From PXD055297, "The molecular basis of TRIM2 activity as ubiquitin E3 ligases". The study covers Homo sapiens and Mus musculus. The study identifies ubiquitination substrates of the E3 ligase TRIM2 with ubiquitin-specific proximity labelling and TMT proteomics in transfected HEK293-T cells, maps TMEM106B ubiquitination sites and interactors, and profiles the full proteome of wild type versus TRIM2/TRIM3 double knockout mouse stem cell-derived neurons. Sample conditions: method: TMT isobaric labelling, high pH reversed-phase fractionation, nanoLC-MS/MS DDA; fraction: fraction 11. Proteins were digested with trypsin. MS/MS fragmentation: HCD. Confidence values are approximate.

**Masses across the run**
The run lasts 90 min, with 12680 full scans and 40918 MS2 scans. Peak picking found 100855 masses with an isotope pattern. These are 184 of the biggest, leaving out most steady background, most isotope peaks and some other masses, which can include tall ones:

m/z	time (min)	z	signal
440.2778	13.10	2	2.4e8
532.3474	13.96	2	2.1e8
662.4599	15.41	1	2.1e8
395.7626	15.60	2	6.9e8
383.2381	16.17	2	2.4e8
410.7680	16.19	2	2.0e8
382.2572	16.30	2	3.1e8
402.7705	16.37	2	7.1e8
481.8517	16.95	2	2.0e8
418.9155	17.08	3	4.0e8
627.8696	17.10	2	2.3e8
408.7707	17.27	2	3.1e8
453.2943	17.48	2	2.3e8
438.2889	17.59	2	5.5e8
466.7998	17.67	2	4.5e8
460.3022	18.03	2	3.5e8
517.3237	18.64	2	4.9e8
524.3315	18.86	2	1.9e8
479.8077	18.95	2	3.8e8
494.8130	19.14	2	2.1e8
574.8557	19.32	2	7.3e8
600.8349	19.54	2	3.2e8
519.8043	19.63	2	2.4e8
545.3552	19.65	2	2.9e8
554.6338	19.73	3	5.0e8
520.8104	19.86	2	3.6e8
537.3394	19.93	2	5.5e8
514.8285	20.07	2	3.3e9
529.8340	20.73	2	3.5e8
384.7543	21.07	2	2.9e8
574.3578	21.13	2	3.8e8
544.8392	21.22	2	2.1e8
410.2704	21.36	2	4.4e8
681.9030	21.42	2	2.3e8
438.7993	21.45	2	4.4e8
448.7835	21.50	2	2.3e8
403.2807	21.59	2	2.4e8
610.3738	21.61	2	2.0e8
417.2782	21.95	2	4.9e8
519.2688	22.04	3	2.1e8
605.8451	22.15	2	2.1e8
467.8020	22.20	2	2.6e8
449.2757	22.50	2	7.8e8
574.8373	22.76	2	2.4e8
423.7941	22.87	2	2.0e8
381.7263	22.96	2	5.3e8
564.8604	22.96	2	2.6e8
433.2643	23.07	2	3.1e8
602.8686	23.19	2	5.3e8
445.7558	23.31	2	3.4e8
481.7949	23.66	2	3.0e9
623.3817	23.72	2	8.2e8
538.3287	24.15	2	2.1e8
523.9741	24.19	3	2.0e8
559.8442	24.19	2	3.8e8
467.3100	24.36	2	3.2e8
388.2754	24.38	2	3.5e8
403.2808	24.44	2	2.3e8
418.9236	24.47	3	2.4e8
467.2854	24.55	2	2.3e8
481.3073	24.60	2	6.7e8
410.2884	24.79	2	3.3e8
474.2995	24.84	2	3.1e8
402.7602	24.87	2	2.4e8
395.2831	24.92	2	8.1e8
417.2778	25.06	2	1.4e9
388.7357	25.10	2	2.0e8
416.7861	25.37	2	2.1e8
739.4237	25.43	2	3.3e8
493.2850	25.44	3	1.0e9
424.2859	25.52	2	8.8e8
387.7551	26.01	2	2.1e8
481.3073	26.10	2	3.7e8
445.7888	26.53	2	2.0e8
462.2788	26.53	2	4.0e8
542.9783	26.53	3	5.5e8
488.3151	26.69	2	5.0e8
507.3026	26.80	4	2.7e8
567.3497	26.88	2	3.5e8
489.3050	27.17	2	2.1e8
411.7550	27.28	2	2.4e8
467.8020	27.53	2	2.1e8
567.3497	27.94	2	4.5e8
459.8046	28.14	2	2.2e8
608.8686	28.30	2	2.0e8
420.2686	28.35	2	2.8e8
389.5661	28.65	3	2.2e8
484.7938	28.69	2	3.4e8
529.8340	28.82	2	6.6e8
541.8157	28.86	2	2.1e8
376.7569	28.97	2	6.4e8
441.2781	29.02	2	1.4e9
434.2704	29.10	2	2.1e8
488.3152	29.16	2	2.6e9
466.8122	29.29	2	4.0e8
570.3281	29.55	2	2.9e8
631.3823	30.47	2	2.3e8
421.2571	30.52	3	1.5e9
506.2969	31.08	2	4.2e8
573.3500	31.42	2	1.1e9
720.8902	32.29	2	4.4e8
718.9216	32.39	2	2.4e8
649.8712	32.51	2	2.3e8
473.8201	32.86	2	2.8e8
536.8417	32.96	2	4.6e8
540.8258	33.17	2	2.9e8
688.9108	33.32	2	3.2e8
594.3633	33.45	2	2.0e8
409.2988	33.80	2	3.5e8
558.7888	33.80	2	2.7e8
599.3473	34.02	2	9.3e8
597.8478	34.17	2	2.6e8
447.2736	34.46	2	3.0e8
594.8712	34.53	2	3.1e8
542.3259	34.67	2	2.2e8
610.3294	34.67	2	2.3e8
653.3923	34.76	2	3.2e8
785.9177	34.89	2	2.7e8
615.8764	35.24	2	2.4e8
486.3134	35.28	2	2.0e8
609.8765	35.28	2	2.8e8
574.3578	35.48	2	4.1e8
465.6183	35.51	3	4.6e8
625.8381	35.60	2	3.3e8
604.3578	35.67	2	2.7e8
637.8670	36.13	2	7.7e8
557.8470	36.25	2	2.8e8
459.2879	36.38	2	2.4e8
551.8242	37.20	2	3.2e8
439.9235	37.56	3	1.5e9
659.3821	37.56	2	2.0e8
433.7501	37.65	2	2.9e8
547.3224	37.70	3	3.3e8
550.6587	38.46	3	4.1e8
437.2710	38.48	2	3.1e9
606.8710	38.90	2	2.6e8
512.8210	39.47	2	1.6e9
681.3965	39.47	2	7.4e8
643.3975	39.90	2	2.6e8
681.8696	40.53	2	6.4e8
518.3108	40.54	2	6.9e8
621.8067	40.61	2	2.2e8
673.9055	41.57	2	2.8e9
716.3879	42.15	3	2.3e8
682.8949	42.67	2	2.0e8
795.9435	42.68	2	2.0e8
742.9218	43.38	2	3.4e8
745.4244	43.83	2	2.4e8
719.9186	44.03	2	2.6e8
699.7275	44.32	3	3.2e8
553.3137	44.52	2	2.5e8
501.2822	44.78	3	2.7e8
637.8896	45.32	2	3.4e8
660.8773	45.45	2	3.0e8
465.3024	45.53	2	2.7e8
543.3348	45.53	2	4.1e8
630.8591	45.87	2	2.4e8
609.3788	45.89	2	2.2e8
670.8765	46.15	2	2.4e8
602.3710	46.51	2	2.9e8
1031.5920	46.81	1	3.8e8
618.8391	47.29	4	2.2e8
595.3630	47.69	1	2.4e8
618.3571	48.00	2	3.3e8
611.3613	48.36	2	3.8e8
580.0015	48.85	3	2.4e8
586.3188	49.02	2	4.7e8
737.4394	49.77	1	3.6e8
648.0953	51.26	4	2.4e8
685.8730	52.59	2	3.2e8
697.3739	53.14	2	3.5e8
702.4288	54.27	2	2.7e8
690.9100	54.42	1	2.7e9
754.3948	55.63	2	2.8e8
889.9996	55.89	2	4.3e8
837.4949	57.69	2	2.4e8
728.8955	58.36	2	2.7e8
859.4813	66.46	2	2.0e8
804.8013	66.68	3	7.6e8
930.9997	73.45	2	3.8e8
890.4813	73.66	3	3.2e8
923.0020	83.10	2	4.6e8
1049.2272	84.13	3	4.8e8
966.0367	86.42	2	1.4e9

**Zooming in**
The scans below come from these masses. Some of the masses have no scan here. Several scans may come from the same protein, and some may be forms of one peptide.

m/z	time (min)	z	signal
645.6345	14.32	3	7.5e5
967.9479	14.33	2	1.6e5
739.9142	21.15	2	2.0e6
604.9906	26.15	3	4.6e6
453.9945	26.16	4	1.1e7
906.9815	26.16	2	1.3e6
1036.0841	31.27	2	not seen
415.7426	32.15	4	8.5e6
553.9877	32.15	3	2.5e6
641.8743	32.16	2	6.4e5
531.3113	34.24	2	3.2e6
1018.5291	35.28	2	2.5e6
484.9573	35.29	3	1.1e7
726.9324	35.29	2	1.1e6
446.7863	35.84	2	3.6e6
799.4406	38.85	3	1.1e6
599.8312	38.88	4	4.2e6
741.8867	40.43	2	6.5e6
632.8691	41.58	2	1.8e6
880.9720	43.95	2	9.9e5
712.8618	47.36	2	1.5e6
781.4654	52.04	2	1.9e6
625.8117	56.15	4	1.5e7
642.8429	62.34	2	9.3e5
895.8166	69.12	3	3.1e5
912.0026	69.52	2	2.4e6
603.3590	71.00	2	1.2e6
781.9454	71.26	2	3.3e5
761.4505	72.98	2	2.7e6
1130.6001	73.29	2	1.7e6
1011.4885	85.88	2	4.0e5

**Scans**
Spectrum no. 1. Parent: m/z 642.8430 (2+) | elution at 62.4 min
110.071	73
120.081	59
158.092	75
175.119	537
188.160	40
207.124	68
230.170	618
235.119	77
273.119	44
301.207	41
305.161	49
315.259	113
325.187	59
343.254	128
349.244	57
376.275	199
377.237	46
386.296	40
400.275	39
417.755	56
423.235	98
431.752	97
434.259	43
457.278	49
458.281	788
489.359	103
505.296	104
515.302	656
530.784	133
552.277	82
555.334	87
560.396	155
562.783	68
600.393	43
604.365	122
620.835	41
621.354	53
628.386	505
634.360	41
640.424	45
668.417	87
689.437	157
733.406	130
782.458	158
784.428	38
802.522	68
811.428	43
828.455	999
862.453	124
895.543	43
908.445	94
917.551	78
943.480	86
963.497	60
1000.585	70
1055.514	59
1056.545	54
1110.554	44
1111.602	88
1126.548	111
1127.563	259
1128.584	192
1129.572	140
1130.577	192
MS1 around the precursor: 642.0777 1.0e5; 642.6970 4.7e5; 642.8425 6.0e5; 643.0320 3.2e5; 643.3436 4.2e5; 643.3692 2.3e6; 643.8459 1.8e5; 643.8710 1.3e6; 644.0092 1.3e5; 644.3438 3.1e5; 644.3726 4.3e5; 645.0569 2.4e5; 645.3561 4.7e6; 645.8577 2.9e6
Candidate peptides:
1) (tmt)-FGAVEETFR - 99%
Protein: Hydroxysteroid dehydrogenase-like protein 2 (Hsdl2, Q2TPA8)
Peak annotations:
m/z 175.119: y1
m/z 423.235: y3
m/z 552.277: y4
m/z 908.445: y8
m/z 377.237: b1
m/z 434.259: b2
m/z 505.296: b3
m/z 604.365: b4
m/z 733.406: b5
m/z 862.453: b6
m/z 963.497: b7
m/z 158.092: y1-NH3
m/z 305.161: y2-NH3
m/z 349.244: a1
m/z 120.081: immonium F
m/z 230.170: intact tag

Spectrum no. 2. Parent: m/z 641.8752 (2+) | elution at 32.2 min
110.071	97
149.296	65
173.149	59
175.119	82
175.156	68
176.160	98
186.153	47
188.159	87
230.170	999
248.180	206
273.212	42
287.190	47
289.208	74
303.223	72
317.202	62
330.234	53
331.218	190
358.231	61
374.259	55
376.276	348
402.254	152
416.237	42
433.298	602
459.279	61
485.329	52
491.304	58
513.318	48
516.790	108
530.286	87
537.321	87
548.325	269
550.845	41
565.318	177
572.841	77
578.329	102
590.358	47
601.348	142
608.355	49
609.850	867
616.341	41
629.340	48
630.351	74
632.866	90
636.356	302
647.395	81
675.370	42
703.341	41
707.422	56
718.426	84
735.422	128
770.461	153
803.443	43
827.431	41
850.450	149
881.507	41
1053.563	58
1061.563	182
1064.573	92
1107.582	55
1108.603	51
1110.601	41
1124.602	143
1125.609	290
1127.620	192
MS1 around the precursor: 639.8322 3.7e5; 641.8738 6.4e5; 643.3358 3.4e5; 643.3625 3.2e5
Candidate peptides:
1) (tmt)-STFAVDGK(tmt) - 99%
Protein: Glutamine amidotransferase-like class 1 domain-containing protein 3, mitochondrial (Gatd3, Q9D172)
Peak annotations:
m/z 376.276: y1
m/z 433.298: y2
m/z 548.325: y3
m/z 647.395: y4
m/z 718.426: y5
m/z 317.202: b1
m/z 565.318: b3
m/z 636.356: b4
m/z 735.422: b5
m/z 850.450: b6
m/z 289.208: a1
m/z 537.321: a3
m/z 632.866: precursor-H2O²⁺
m/z 230.170: intact tag

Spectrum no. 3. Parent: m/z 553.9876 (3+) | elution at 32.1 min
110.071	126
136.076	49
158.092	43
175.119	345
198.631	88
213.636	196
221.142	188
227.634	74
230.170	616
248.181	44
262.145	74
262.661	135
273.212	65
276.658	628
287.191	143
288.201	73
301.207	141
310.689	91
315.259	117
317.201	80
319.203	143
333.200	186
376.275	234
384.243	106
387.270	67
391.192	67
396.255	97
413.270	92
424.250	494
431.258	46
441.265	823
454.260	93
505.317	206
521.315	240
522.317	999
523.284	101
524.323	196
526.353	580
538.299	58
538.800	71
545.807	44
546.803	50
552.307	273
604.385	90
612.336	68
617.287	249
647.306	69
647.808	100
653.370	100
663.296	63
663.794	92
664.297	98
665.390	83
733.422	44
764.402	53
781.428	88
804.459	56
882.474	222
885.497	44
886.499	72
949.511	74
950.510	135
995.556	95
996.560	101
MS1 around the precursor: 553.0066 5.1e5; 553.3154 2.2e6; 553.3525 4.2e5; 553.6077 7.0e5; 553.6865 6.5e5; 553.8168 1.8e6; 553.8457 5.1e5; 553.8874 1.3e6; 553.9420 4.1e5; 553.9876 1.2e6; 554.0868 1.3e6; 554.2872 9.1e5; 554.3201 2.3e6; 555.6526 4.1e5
Candidate peptides:
1) (tmt)-GHQLLTQEHVLR - 99%
Protein: Agrin (Agrn, A2ASQ1)
Peak annotations:
m/z 175.119: y1
m/z 288.201: y2
m/z 387.270: y3
m/z 524.323: y4
m/z 653.370: y5
m/z 781.428: y6
m/z 882.474: y7
m/z 995.556: y8
m/z 287.191: b1
m/z 424.250: b2
m/z 552.307: b3
m/z 276.658: b3²⁺
m/z 665.390: b4
m/z 333.200: b4²⁺
m/z 158.092: y1-NH3
m/z 764.402: y6-NH3
m/z 431.258: b6-H2O²⁺
m/z 396.255: a2
m/z 110.071: immonium H
m/z 230.170: intact tag
m/z 996.560: y8 13C

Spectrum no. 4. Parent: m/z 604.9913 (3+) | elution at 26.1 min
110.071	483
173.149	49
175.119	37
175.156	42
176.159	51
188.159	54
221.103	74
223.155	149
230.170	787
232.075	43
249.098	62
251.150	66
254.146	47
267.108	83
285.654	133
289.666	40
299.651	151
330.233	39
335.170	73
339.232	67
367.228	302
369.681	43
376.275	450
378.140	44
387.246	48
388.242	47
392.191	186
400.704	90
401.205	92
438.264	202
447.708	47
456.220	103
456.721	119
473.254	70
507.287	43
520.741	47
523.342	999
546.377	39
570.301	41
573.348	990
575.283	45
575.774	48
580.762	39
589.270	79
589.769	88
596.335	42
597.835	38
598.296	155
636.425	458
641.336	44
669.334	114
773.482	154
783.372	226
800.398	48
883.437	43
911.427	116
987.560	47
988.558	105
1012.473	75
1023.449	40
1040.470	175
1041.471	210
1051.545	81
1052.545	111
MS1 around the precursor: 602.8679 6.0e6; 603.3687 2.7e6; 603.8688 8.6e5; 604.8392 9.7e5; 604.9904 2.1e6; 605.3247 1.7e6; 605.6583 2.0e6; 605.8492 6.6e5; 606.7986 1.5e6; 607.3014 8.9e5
Candidate peptides:
1) (tmt)-HAC(cam)ANQEHIFK(tmt) - 99%
Protein: Agrin (Agrn, A2ASQ1)
Peak annotations:
m/z 376.275: y1
m/z 523.342: y2
m/z 636.425: y3
m/z 773.482: y4
m/z 387.246: y4²⁺
m/z 367.228: b1
m/z 438.264: b2
m/z 598.296: b3
m/z 299.651: b3²⁺
m/z 669.334: b4
m/z 335.170: b4²⁺
m/z 783.372: b5
m/z 392.191: b5²⁺
m/z 911.427: b6
m/z 456.220: b6²⁺
m/z 1040.470: b7
m/z 520.741: b7²⁺
m/z 589.270: b8²⁺
m/z 507.287: y6-NH3²⁺
m/z 447.708: b6-NH3²⁺
m/z 1023.449: b7-NH3
m/z 580.762: b8-NH3²⁺
m/z 339.232: a1
m/z 570.301: a3
m/z 641.336: a4
m/z 883.437: a6
m/z 1012.473: a7
m/z 223.155: internal HI-CO
m/z 232.075: internal AC(cam)
m/z 249.098: internal EH-H2O
m/z 251.150: internal HI
m/z 267.108: internal EH
m/z 110.071: immonium H
m/z 230.170: intact tag
m/z 456.721: b6²⁺ 13C
m/z 589.769: b8²⁺ 13C
m/z 1041.471: b7 13C

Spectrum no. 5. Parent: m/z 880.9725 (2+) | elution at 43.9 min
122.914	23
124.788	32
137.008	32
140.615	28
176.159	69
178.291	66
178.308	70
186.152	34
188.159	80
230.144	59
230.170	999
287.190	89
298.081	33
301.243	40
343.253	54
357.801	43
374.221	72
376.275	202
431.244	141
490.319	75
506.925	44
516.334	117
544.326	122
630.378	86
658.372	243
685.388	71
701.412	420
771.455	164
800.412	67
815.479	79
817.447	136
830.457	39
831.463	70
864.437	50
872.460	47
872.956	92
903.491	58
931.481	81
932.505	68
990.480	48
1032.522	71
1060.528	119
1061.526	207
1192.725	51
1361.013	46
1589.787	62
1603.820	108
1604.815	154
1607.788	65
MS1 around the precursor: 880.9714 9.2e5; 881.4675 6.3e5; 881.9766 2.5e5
Candidate peptides:
1) (tmt)-GSGLNLC(cam)EPNNK(tmt) - 99%
Protein: Serotransferrin (TF, P02787, Homo sapiens)
Peak annotations:
m/z 376.275: y1
m/z 490.319: y2
m/z 701.412: y4
m/z 830.457: y5
m/z 990.480: y6
m/z 287.190: b1
m/z 374.221: b2
m/z 431.244: b3
m/z 544.326: b4
m/z 658.372: b5
m/z 771.455: b6
m/z 931.481: b7
m/z 1060.528: b8
m/z 516.334: a4
m/z 630.378: a5
m/z 903.491: a7
m/z 872.460: precursor-NH3²⁺
m/z 230.170: intact tag
m/z 872.956: precursor-NH3²⁺ 13C

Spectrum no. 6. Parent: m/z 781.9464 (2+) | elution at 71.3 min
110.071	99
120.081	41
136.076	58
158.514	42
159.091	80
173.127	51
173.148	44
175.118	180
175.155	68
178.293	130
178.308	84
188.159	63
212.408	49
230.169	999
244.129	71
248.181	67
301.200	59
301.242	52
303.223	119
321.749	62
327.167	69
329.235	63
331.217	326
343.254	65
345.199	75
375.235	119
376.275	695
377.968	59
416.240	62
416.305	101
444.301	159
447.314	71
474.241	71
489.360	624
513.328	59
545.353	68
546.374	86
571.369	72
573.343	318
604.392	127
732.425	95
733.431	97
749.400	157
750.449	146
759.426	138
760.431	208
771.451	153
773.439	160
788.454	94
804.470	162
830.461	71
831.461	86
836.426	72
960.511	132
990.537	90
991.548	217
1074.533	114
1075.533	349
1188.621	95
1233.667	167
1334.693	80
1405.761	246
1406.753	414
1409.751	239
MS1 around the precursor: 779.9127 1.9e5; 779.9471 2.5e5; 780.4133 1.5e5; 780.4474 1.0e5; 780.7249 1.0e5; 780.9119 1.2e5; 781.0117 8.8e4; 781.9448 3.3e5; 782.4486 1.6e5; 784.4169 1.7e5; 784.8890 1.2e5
Candidate peptides:
1) (tmt)-TIEWAEDIK(tmt) - 99%
Protein: Ubiquitin-associated protein 1 (Ubap1, Q8BH48)
Peak annotations:
m/z 376.275: y1
m/z 489.360: y2
m/z 604.392: y3
m/z 733.431: y4
m/z 804.470: y5
m/z 990.537: y6
m/z 331.217: b1
m/z 444.301: b2
m/z 573.343: b3
m/z 759.426: b4
m/z 830.461: b5
m/z 1074.533: b7
m/z 303.223: a1
m/z 416.305: a2
m/z 545.353: a3
m/z 773.439: precursor-NH3²⁺
m/z 159.091: immonium W
m/z 230.169: intact tag

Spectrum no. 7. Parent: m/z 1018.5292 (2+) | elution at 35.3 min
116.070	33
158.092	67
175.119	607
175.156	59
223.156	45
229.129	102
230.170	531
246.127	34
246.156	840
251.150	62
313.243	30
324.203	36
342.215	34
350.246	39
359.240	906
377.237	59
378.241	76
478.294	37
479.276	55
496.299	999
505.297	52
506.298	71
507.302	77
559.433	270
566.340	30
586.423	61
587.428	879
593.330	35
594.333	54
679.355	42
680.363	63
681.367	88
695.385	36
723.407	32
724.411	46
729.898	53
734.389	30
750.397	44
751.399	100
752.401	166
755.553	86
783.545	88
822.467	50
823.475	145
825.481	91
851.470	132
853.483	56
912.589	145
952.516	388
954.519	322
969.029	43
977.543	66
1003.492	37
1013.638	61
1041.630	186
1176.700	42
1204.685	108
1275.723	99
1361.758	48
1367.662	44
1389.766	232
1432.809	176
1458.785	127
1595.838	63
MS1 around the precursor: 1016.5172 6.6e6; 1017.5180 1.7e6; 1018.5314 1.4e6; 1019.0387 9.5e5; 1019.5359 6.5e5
Candidate peptides:
1) (tmt)-K(tmt)PVEEYANC(triox)HLAR - 90%
Protein: Serotransferrin (TF, P02787, Homo sapiens)
Peak annotations:
m/z 175.119: y1
m/z 246.156: y2
m/z 359.240: y3
m/z 496.299: y4
m/z 587.428: b1
m/z 783.545: b3
m/z 912.589: b4
m/z 1041.630: b5
m/z 1204.685: b6
m/z 1275.723: b7
m/z 1389.766: b8
m/z 695.385: b8²⁺
m/z 158.092: y1-NH3
m/z 229.129: y2-NH3
m/z 342.215: y3-NH3
m/z 479.276: y4-NH3
m/z 594.333: b6-NH3²⁺
m/z 559.433: a1
m/z 755.553: a3
m/z 1013.638: a5
m/z 1176.700: a6
m/z 223.156: internal HL-CO
m/z 251.150: internal HL
m/z 230.170: intact tag

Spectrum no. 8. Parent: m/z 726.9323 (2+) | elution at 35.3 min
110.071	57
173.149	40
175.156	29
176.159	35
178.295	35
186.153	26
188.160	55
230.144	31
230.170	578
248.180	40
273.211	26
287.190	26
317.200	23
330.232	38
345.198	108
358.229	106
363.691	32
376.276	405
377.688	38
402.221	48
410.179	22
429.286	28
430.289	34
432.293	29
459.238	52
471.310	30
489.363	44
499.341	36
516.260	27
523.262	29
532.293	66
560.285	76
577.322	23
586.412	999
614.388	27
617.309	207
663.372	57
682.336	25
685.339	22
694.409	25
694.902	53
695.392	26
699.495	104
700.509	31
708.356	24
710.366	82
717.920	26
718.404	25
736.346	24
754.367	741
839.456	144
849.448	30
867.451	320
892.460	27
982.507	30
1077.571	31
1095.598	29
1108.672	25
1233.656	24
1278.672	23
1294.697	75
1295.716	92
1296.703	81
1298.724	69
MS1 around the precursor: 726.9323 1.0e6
Candidate peptides:
1) (tmt)-DGGTGHIPLK(tmt) - 99%
Protein: SPRY domain-containing protein 7 (Spryd7, Q3TFQ1)
Peak annotations:
m/z 376.276: y1
m/z 489.363: y2
m/z 586.412: y3
m/z 699.495: y4
m/z 1108.672: y9
m/z 345.198: b1
m/z 402.221: b2
m/z 459.238: b3
m/z 560.285: b4
m/z 617.309: b5
m/z 754.367: b6
m/z 377.688: b6²⁺
m/z 867.451: b7
m/z 1077.571: b9
m/z 736.346: b6-H2O
m/z 849.448: b7-H2O
m/z 317.200: a1
m/z 532.293: a4
m/z 839.456: a7
m/z 717.920: precursor-H2O²⁺
m/z 110.071: immonium H
m/z 230.170: intact tag

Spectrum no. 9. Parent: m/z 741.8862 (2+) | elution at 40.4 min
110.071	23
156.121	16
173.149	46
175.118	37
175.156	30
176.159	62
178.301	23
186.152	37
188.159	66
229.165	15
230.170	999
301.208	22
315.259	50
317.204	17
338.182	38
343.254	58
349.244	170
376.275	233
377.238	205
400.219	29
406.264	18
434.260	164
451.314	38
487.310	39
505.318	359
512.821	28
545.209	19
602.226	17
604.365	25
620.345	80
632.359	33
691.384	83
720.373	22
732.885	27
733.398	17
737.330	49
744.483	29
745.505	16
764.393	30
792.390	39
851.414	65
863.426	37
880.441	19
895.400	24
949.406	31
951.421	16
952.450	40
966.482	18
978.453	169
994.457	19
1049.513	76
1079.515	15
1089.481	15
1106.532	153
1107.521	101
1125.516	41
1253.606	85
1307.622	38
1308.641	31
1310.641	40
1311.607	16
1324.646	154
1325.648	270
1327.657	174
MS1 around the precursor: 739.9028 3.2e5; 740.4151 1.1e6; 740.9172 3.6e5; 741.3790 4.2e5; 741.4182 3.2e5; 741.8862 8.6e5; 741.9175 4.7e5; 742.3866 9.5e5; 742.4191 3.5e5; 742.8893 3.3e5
Candidate peptides:
1) (tmt)-FGPTC(cam)ADEK(tmt) - 99%
Protein: Agrin (Agrn, A2ASQ1)
Peak annotations:
m/z 376.275: y1
m/z 505.318: y2
m/z 620.345: y3
m/z 691.384: y4
m/z 851.414: y5
m/z 1049.513: y7
m/z 1106.532: y8
m/z 377.238: b1
m/z 434.260: b2
m/z 632.359: b4
m/z 792.390: b5
m/z 863.426: b6
m/z 978.453: b7
m/z 487.310: y2-H2O
m/z 1089.481: b8-H2O
m/z 349.244: a1
m/z 406.264: a2
m/z 604.365: a4
m/z 764.393: a5
m/z 732.885: precursor-H2O²⁺
m/z 230.170: intact tag

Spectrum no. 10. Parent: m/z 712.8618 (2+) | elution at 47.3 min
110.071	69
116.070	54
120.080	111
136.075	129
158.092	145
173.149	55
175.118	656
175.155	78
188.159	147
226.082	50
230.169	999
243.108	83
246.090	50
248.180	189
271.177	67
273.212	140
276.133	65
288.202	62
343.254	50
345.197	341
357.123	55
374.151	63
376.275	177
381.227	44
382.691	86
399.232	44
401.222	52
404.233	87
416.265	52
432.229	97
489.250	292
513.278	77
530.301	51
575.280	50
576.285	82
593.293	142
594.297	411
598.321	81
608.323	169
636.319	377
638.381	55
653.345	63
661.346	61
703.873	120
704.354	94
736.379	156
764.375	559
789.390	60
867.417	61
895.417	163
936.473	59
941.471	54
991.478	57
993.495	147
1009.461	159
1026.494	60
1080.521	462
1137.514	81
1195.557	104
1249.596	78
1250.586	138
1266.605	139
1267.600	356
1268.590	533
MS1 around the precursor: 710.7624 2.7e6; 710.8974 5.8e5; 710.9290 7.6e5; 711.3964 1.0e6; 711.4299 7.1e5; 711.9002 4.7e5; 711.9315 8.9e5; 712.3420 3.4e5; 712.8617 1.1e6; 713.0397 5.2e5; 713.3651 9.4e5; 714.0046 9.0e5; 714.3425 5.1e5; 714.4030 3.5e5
Candidate peptides:
1) (tmt)-DSGFQMNQLR - 99%
Protein: Serotransferrin (TF, P02787, Homo sapiens)
Peak annotations:
m/z 175.118: y1
m/z 288.202: y2
m/z 416.265: y3
m/z 530.301: y4
m/z 661.346: y5
m/z 789.390: y6
m/z 936.473: y7
m/z 993.495: y8
m/z 1080.521: y9
m/z 345.197: b1
m/z 432.229: b2
m/z 489.250: b3
m/z 636.319: b4
m/z 764.375: b5
m/z 895.417: b6
m/z 1009.461: b7
m/z 1137.514: b8
m/z 1250.586: b9
m/z 158.092: y1-NH3
m/z 271.177: y2-NH3
m/z 399.232: y3-NH3
m/z 513.278: y4-NH3
m/z 404.233: a2
m/z 608.323: a4
m/z 736.379: a5
m/z 867.417: a6
m/z 704.354: precursor-NH3²⁺
m/z 243.108: internal NQ
m/z 246.090: internal MN
m/z 276.133: internal FQ
m/z 374.151: internal QMN
m/z 120.080: immonium F
m/z 230.169: intact tag

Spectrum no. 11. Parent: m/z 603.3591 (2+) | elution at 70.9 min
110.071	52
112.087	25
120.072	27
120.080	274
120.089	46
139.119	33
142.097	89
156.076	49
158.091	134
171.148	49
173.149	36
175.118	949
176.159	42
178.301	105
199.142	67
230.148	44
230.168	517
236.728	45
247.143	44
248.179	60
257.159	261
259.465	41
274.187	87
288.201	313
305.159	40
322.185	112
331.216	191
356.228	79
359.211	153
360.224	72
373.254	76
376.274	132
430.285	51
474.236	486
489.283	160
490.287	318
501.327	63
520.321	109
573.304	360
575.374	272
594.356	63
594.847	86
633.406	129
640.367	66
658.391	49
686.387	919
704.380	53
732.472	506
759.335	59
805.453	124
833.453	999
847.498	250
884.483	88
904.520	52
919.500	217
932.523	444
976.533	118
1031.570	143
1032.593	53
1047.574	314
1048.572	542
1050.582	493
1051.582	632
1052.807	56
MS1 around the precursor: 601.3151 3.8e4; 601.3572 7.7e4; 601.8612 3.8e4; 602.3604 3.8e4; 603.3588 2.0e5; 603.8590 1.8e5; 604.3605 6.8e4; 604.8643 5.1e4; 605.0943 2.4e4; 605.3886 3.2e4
Candidate peptides:
1) (tmt)-EDVLFVVR - 99%
Protein: VPS10 domain-containing receptor SorCS2 (Sorcs2, Q9EPR5)
Peak annotations:
m/z 175.118: y1
m/z 274.187: y2
m/z 373.254: y3
m/z 520.321: y4
m/z 633.406: y5
m/z 732.472: y6
m/z 847.498: y7
m/z 359.211: b1
m/z 474.236: b2
m/z 573.304: b3
m/z 686.387: b4
m/z 833.453: b5
m/z 932.523: b6
m/z 158.091: y1-NH3
m/z 257.159: y2-NH3
m/z 356.228: y3-NH3
m/z 331.216: a1
m/z 658.391: a4
m/z 594.847: precursor-NH3²⁺
m/z 171.148: internal VV-CO
m/z 199.142: internal VV
m/z 247.143: internal FV
m/z 360.224: internal VLF
m/z 112.087: immonium R-NH3
m/z 120.080: immonium F
m/z 230.168: intact tag

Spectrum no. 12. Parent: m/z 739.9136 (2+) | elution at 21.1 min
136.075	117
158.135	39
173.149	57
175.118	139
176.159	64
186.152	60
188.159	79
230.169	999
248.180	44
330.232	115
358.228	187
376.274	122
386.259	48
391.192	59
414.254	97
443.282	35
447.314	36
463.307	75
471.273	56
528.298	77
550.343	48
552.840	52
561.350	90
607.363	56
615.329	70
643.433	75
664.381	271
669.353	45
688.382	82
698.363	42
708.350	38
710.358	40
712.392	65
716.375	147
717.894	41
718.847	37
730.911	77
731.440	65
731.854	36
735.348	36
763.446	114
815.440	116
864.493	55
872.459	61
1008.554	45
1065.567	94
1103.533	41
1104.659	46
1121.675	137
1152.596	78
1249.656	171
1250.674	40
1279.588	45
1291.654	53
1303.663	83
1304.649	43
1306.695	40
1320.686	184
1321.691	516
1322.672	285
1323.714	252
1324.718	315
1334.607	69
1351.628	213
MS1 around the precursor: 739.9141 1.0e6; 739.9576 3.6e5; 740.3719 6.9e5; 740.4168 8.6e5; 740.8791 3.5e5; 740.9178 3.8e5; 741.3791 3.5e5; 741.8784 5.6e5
Candidate peptides:
1) (tmt)-PSGGSTVGGSSK(tmt) - 99%
Protein: Peptidyl-prolyl cis-trans isomerase NIMA-interacting 1 (Pin1, Q9QUR7)
Peak annotations:
m/z 376.274: y1
m/z 463.307: y2
m/z 550.343: y3
m/z 607.363: y4
m/z 664.381: y5
m/z 763.446: y6
m/z 864.493: y7
m/z 1008.554: y9
m/z 1065.567: y10
m/z 1152.596: y11
m/z 414.254: b2
m/z 471.273: b3
m/z 528.298: b4
m/z 615.329: b5
m/z 716.375: b6
m/z 815.440: b7
m/z 872.459: b8
m/z 1103.533: b11
m/z 698.363: b6-H2O
m/z 386.259: a2
m/z 443.282: a3
m/z 688.382: a6
m/z 730.911: precursor-H2O²⁺
m/z 230.169: intact tag

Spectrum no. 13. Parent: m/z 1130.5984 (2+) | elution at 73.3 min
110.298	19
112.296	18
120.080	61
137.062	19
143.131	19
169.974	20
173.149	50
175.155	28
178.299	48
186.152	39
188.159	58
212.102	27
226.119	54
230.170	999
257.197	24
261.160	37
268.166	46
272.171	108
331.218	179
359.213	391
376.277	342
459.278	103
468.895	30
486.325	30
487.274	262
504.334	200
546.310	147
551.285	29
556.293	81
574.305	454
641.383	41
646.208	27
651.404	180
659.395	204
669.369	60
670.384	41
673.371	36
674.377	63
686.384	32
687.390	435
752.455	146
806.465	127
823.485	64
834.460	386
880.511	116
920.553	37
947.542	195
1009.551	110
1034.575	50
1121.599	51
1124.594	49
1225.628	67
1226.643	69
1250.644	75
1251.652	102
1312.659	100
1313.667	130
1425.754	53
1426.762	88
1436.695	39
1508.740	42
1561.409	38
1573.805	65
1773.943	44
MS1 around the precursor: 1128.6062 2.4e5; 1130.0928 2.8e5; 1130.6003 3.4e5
Candidate peptides:
1) (tmt)-EQSLFLSTDEGATFQK(tmt) at M+1 - 99%
Protein: VPS10 domain-containing receptor SorCS2 (Sorcs2, Q9EPR5)
Peak annotations:
m/z 376.277: y1
m/z 504.334: y2
m/z 651.404: y3
m/z 752.455: y4
m/z 823.485: y5
m/z 880.511: y6
m/z 1009.551: y7
m/z 1124.594: y8
m/z 1225.628: y9
m/z 1312.659: y10
m/z 1425.754: y11
m/z 359.213: b1
m/z 487.274: b2
m/z 574.305: b3
m/z 687.390: b4
m/z 834.460: b5
m/z 947.542: b6
m/z 1034.575: b7
m/z 1250.644: b9
m/z 486.325: y2-H2O
m/z 806.465: y5-NH3
m/z 556.293: b3-H2O
m/z 331.218: a1
m/z 459.278: a2
m/z 546.310: a3
m/z 659.395: a4
m/z 1121.599: precursor-NH3²⁺
m/z 261.160: internal LF
m/z 120.080: immonium F
m/z 230.170: intact tag
m/z 1251.652: b9 13C
m/z 1313.667: y10 13C
m/z 1426.762: y11 13C

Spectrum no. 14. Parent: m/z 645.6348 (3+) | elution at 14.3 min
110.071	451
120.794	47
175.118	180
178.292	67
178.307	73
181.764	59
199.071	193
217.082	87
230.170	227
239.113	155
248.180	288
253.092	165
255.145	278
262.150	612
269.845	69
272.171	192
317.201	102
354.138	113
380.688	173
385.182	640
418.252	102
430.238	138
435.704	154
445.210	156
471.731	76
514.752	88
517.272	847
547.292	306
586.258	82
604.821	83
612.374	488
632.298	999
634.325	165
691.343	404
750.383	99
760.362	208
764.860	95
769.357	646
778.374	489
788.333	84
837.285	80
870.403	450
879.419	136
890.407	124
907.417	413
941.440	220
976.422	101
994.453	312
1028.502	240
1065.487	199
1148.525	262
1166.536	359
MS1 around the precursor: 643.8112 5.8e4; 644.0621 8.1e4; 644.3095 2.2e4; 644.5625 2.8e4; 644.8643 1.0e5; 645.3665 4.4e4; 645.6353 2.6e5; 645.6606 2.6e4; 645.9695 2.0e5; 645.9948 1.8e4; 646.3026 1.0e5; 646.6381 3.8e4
Candidate peptides:
1) (tmt)-STESGSESATHDSSAPR - 99%
Protein: Small ribosomal subunit protein bS1m (Mrps28, Q9CY16)
Peak annotations:
m/z 175.118: y1
m/z 272.171: y2
m/z 430.238: y4
m/z 517.272: y5
m/z 632.298: y6
m/z 769.357: y7
m/z 385.182: y7²⁺
m/z 870.403: y8
m/z 435.704: y8²⁺
m/z 941.440: y9
m/z 317.201: b1
m/z 418.252: b2
m/z 547.292: b3
m/z 634.325: b4
m/z 691.343: b5
m/z 778.374: b6
m/z 907.417: b7
m/z 994.453: b8
m/z 1065.487: b9
m/z 1166.536: b10
m/z 255.145: y2-NH3
m/z 760.362: b6-H2O
m/z 1148.525: b10-H2O
m/z 750.383: a6
m/z 879.419: a7
m/z 199.071: internal ES-H2O
m/z 217.082: internal ES
m/z 239.113: internal TH
m/z 253.092: internal HD
m/z 354.138: internal THD
m/z 110.071: immonium H
m/z 230.170: intact tag

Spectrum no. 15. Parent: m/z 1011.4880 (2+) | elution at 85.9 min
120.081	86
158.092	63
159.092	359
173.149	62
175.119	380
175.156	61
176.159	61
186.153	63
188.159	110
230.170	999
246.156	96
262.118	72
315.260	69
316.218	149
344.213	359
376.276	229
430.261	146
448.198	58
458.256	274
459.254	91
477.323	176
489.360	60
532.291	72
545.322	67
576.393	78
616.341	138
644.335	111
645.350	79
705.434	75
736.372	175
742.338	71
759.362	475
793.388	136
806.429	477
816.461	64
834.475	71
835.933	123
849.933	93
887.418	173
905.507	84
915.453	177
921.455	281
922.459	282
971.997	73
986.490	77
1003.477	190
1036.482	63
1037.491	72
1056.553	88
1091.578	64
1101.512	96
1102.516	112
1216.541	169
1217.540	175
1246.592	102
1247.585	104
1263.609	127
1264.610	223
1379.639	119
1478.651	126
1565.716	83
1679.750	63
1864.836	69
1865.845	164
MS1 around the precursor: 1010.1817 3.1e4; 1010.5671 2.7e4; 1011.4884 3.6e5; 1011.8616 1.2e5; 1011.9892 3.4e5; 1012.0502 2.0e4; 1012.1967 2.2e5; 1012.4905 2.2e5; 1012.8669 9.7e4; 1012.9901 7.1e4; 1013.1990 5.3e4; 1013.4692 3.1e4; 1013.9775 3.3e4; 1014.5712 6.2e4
Candidate peptides:
1) (tmt)-NNWDQVDDFNWLAR - 99%
Protein: Tubulin-specific chaperone C (Tbcc, Q8VCN9)
Peak annotations:
m/z 175.119: y1
m/z 246.156: y2
m/z 545.322: y4
m/z 806.429: y6
m/z 921.455: y7
m/z 1036.482: y8
m/z 1263.609: y10
m/z 344.213: b1
m/z 458.256: b2
m/z 644.335: b3
m/z 759.362: b4
m/z 887.418: b5
m/z 986.490: b6
m/z 1101.512: b7
m/z 1216.541: b8
m/z 158.092: y1-NH3
m/z 1246.592: y10-NH3
m/z 742.338: b4-NH3
m/z 316.218: a1
m/z 430.261: a2
m/z 616.341: a3
m/z 262.118: internal FN
m/z 448.198: internal FNW
m/z 120.081: immonium F
m/z 159.092: immonium W
m/z 230.170: intact tag
m/z 922.459: y7 13C
m/z 1037.491: y8 13C
m/z 1102.516: b7 13C
m/z 1217.540: b8 13C
m/z 1247.585: y10-NH3 13C

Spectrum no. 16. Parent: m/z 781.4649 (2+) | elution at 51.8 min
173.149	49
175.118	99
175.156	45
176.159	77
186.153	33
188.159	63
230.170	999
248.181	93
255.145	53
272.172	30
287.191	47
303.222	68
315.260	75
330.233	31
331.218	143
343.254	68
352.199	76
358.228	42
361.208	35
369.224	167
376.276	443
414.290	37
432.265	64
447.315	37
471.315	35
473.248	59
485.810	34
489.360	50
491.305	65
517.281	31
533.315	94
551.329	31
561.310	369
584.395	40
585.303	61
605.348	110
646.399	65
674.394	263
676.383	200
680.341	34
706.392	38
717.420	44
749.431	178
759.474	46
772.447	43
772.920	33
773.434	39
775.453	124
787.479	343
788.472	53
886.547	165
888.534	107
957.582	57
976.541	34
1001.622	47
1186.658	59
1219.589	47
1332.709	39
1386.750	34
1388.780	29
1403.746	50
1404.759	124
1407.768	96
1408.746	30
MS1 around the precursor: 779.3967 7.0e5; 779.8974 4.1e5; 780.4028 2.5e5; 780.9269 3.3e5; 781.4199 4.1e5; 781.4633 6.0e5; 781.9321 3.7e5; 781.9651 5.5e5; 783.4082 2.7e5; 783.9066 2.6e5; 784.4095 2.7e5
Candidate peptides:
1) (tmt)-TTEILVANDK(tmt) - 99%
Protein: PAS domain-containing serine/threonine-protein kinase (Pask, Q8CEE6)
Peak annotations:
m/z 376.276: y1
m/z 491.305: y2
m/z 605.348: y3
m/z 676.383: y4
m/z 775.453: y5
m/z 888.534: y6
m/z 1001.622: y7
m/z 331.218: b1
m/z 432.265: b2
m/z 561.310: b3
m/z 674.394: b4
m/z 787.479: b5
m/z 886.547: b6
m/z 957.582: b7
m/z 1186.658: b9
m/z 303.222: a1
m/z 533.315: a3
m/z 646.399: a4
m/z 230.170: intact tag

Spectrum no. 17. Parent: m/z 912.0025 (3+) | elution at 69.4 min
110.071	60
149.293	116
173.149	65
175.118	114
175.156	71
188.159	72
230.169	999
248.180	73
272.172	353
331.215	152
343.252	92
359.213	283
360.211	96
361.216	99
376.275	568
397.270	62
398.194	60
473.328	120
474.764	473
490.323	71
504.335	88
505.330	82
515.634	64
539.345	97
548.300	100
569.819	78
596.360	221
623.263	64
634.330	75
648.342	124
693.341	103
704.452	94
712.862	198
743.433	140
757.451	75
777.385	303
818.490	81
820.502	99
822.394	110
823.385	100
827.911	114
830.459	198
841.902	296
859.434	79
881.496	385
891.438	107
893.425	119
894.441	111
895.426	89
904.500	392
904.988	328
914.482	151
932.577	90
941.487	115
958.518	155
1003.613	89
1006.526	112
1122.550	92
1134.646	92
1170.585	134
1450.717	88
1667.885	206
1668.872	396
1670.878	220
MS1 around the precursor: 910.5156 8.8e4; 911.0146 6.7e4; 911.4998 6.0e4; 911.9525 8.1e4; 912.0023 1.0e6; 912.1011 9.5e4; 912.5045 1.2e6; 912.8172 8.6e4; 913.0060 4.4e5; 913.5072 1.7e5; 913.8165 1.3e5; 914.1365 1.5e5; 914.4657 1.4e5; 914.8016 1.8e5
Candidate peptides: no confident match

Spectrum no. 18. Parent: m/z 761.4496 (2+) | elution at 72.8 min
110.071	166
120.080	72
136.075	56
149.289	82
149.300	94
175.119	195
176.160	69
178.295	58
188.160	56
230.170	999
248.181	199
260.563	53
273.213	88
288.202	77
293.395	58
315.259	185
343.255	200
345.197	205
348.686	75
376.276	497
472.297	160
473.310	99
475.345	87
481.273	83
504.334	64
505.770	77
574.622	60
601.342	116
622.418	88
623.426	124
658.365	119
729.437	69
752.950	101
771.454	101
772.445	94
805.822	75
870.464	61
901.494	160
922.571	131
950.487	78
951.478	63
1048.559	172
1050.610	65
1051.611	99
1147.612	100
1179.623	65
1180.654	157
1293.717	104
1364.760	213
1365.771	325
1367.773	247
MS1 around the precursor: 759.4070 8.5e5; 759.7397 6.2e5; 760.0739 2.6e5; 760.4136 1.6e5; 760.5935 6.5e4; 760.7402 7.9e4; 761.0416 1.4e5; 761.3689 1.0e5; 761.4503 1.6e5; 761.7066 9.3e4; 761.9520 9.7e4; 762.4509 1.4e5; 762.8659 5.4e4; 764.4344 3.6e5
Candidate peptides:
1) (tmt)-IEEGIEFVK(tmt) - 99%
Protein: Peptidylprolyl isomerase domain and WD repeat-containing protein 1 (Ppwd1, Q8CEC6)
Peak annotations:
m/z 376.276: y1
m/z 475.345: y2
m/z 622.418: y3
m/z 1050.610: y7
m/z 343.255: b1
m/z 472.297: b2
m/z 601.342: b3
m/z 658.365: b4
m/z 771.454: b5
m/z 315.259: a1
m/z 752.950: precursor-NH3²⁺
m/z 120.080: immonium F
m/z 230.170: intact tag

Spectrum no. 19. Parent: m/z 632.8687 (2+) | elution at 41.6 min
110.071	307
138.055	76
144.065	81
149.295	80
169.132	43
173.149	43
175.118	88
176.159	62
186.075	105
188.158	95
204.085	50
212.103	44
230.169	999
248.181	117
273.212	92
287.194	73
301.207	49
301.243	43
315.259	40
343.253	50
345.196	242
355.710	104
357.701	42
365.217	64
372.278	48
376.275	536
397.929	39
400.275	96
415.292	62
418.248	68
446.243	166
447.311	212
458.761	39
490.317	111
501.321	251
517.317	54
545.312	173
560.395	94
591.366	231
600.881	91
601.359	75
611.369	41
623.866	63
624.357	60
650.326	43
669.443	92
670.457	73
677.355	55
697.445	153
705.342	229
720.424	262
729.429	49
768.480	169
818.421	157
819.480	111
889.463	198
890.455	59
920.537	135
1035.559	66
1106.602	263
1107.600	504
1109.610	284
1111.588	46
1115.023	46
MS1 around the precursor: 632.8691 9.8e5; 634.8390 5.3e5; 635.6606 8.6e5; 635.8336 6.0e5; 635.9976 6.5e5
Candidate peptides:
1) (tmt)-DTVC(cam)LAK(tmt) - 99%
Protein: Serotransferrin (TF, P02787, Homo sapiens)
Peak annotations:
m/z 376.275: y1
m/z 447.311: y2
m/z 560.395: y3
m/z 720.424: y4
m/z 920.537: y6
m/z 345.196: b1
m/z 446.243: b2
m/z 545.312: b3
m/z 705.342: b4
m/z 818.421: b5
m/z 889.463: b6
m/z 418.248: a2
m/z 517.317: a3
m/z 623.866: precursor-H2O²⁺
m/z 624.357: precursor-NH3²⁺
m/z 230.169: intact tag

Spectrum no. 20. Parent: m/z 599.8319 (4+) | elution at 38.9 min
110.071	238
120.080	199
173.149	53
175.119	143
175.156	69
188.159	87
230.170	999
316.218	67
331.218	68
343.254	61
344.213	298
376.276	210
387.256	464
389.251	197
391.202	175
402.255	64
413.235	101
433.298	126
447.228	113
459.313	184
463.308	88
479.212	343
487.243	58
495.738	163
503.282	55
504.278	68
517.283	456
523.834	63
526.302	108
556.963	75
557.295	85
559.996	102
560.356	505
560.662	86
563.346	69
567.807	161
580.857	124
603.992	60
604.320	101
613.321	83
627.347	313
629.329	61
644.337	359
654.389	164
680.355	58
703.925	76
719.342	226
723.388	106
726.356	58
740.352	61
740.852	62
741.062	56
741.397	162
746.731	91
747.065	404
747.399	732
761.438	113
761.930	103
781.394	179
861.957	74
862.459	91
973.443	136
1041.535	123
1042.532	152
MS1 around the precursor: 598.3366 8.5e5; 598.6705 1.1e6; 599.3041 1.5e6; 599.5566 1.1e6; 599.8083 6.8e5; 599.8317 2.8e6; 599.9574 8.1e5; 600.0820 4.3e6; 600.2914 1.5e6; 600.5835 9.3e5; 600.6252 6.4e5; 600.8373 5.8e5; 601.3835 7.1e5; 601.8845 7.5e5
Candidate peptides:
1) (tmt)-TADSDRDVFNEK(tmt)PSK(tmt) - 99%
Protein: Peptidylprolyl isomerase domain and WD repeat-containing protein 1 (Ppwd1, Q8CEC6)
Peak annotations:
m/z 376.276: y1
m/z 463.308: y2
m/z 560.356: y3
m/z 459.313: y4²⁺
m/z 523.834: y5²⁺
m/z 580.857: y6²⁺
m/z 654.389: y7²⁺
m/z 703.925: y8²⁺
m/z 761.438: y9²⁺
m/z 559.996: y10³⁺
m/z 627.347: y12³⁺
m/z 331.218: b1
m/z 402.255: b2
m/z 517.283: b3
m/z 604.320: b4
m/z 719.342: b5
m/z 495.738: b7²⁺
m/z 740.352: b11²⁺
m/z 973.443: b7-NH3
m/z 120.080: immonium F
m/z 230.170: intact tag
m/z 740.852: b11²⁺ 13C

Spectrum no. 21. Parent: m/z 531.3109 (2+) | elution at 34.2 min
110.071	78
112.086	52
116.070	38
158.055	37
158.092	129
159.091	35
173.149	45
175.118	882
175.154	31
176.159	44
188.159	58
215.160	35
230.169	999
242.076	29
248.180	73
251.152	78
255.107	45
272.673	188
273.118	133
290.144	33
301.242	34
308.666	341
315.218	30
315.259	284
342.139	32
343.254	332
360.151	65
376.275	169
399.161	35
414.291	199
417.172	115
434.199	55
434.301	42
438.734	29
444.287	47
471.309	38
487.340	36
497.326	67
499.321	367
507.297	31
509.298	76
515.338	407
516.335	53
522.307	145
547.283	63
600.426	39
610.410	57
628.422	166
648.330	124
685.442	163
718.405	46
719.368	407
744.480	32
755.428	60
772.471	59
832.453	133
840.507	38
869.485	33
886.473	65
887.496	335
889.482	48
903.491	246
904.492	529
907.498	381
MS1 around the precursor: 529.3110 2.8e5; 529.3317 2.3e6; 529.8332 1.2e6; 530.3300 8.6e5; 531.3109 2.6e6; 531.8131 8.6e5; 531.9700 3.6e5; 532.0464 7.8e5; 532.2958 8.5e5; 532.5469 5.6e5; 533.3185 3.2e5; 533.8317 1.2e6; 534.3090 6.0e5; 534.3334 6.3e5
Candidate peptides:
1) (tmt)-IATIGSDR - 75%
2) (tmt)-LATIGSDR - 20%
Protein: Peptidylprolyl isomerase domain and WD repeat-containing protein 1 (Ppwd1, Q8CEC6) (or a close relative)
Peak annotations for the first candidate:
m/z 175.118: y1
m/z 290.144: y2
m/z 434.199: y4
m/z 547.283: y5
m/z 648.330: y6
m/z 719.368: y7
m/z 343.254: b1
m/z 414.291: b2
m/z 515.338: b3
m/z 628.422: b4
m/z 685.442: b5
m/z 772.471: b6
m/z 887.496: b7
m/z 158.092: y1-NH3
m/z 273.118: y2-NH3
m/z 360.151: y3-NH3
m/z 417.172: y4-NH3
m/z 497.326: b3-H2O
m/z 610.410: b4-H2O
m/z 869.485: b7-H2O
m/z 315.259: a1
m/z 487.340: a3
m/z 600.426: a4
m/z 744.480: a6
m/z 522.307: precursor-H2O²⁺
m/z 112.086: immonium R-NH3
m/z 230.169: intact tag

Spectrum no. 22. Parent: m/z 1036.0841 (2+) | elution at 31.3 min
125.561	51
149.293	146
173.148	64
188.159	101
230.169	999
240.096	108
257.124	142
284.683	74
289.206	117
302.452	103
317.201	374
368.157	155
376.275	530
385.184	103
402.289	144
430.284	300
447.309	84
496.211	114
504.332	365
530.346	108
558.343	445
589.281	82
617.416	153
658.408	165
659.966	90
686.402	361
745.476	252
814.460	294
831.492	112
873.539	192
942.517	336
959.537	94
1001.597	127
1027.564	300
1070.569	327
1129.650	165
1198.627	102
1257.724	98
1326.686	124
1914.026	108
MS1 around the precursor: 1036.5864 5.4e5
Candidate peptides:
1) (tmt)-SLQQQQQQQQLQK(tmt) - 99%
Protein: Misshapen-like kinase 1 (Mink1, Q9JM52)
Peak annotations:
m/z 376.275: y1
m/z 504.332: y2
m/z 617.416: y3
m/z 745.476: y4
m/z 873.539: y5
m/z 1001.597: y6
m/z 1129.650: y7
m/z 317.201: b1
m/z 430.284: b2
m/z 558.343: b3
m/z 686.402: b4
m/z 814.460: b5
m/z 942.517: b6
m/z 1070.569: b7
m/z 1198.627: b8
m/z 1326.686: b9
m/z 289.206: a1
m/z 402.289: a2
m/z 530.346: a3
m/z 658.408: a4
m/z 1027.564: precursor-NH3²⁺
m/z 257.124: internal QQ
m/z 385.184: internal QQQ
m/z 230.169: intact tag

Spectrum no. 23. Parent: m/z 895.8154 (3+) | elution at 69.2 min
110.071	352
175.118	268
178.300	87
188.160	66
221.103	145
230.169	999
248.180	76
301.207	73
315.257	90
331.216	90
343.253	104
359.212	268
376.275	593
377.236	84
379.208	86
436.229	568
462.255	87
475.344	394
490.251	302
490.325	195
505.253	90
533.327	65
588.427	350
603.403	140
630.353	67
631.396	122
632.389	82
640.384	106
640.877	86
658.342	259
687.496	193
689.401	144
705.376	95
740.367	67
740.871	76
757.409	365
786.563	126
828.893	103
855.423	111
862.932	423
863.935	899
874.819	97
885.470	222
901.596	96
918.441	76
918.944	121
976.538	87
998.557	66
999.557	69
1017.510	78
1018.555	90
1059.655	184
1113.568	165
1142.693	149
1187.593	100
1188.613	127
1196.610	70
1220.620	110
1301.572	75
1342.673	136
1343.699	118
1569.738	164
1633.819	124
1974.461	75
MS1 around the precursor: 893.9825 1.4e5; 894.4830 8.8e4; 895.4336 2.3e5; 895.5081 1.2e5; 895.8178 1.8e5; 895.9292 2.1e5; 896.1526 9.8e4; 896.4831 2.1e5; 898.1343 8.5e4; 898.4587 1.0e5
Candidate peptides:
1) (tmt)-EMPAVQLDTQHM(ox)GTDVVIVK(tmt) - 99%
Protein: SPRY domain-containing protein 7 (Spryd7, Q3TFQ1)
Peak annotations:
m/z 376.275: y1
m/z 475.344: y2
m/z 588.427: y3
m/z 687.496: y4
m/z 786.563: y5
m/z 901.596: y6
m/z 1059.655: y8
m/z 359.212: b1
m/z 490.251: b2
m/z 658.342: b4
m/z 757.409: b5
m/z 885.470: b6
m/z 998.557: b7
m/z 1113.568: b8
m/z 1342.673: b10
m/z 740.367: b11²⁺
m/z 1142.693: y9-CH4SO
m/z 1196.610: b9-H2O
m/z 331.216: a1
m/z 462.255: a2
m/z 110.071: immonium H
m/z 230.169: intact tag
m/z 740.871: b11²⁺ 13C
m/z 999.557: b7 13C

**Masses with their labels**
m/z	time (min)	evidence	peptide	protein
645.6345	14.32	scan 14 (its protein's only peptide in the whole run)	(tmt)-STESGSESATHDSSAPR	Mrps28 (rests on one peptide)
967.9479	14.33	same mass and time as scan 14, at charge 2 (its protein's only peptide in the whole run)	(tmt)-STESGSESATHDSSAPR	Mrps28 (rests on one peptide)
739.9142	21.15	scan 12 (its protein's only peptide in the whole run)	(tmt)-PSGGSTVGGSSK(tmt)	Pin1 (rests on one peptide)
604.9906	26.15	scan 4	(tmt)-HAC(cam)ANQEHIFK(tmt)	Agrn
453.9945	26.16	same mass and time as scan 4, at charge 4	(tmt)-HAC(cam)ANQEHIFK(tmt)	Agrn
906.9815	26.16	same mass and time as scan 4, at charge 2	(tmt)-HAC(cam)ANQEHIFK(tmt)	Agrn
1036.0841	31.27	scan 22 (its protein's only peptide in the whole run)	(tmt)-SLQQQQQQQQLQK(tmt)	Mink1 (rests on one peptide)
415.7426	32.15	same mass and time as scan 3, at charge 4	(tmt)-GHQLLTQEHVLR	Agrn
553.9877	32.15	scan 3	(tmt)-GHQLLTQEHVLR	Agrn
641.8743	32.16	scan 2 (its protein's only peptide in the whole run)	(tmt)-STFAVDGK(tmt)	Gatd3 (rests on one peptide)
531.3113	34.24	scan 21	(tmt)-IATIGSDR (I or L uncertain)	Ppwd1 (or a close relative)
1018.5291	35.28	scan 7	(tmt)-K(tmt)PVEEYANC(triox)HLAR	TF
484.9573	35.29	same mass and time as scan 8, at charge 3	(tmt)-DGGTGHIPLK(tmt)	Spryd7
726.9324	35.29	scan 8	(tmt)-DGGTGHIPLK(tmt)	Spryd7
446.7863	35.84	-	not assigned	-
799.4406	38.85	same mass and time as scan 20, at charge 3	(tmt)-TADSDRDVFNEK(tmt)PSK(tmt)	Ppwd1
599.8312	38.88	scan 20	(tmt)-TADSDRDVFNEK(tmt)PSK(tmt)	Ppwd1
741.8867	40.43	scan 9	(tmt)-FGPTC(cam)ADEK(tmt)	Agrn
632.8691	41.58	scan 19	(tmt)-DTVC(cam)LAK(tmt)	TF
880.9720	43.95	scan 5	(tmt)-GSGLNLC(cam)EPNNK(tmt)	TF
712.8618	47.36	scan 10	(tmt)-DSGFQMNQLR	TF
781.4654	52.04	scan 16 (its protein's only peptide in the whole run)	(tmt)-TTEILVANDK(tmt)	Pask (rests on one peptide)
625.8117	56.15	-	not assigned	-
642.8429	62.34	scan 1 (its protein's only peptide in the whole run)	(tmt)-FGAVEETFR	Hsdl2 (rests on one peptide)
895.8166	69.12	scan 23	(tmt)-EMPAVQLDTQHM(ox)GTDVVIVK(tmt)	Spryd7
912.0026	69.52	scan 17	not assigned	-
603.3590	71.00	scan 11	(tmt)-EDVLFVVR	Sorcs2
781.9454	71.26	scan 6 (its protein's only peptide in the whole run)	(tmt)-TIEWAEDIK(tmt)	Ubap1 (rests on one peptide)
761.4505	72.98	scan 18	(tmt)-IEEGIEFVK(tmt)	Ppwd1
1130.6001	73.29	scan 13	(tmt)-EQSLFLSTDEGATFQK(tmt) at M+1	Sorcs2
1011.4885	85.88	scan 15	(tmt)-NNWDQVDDFNWLAR	Tbcc

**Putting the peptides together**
- Scans 3, 4 and 9: 3 peptides of Agrin (Agrn, A2ASQ1). These scans cover residues 196-206, 1463-1471 and 1681-1692 of its 1950 residues.
- Scans 5, 7, 10 and 19: 4 peptides of Serotransferrin (TF, P02787, Homo sapiens). These scans cover residues 123-132, 519-530, 588-600 and 653-659 of its 698 residues.
- Scans 8 and 23: 2 peptides of SPRY domain-containing protein 7 (Spryd7, Q3TFQ1). These scans cover residues 14-43 of its 196 residues.
- Scans 11 and 13: 2 peptides of VPS10 domain-containing receptor SorCS2 (Sorcs2, Q9EPR5). These scans cover residues 228-243 and 798-805 of its 1159 residues.
- Scans 18, 20 and 21: 3 peptides of Peptidylprolyl isomerase domain and WD repeat-containing protein 1 (Ppwd1, Q8CEC6). These scans cover residues 119-127, 295-302 and 461-475 of its 646 residues. 1 of the peptides could also come from a close relative.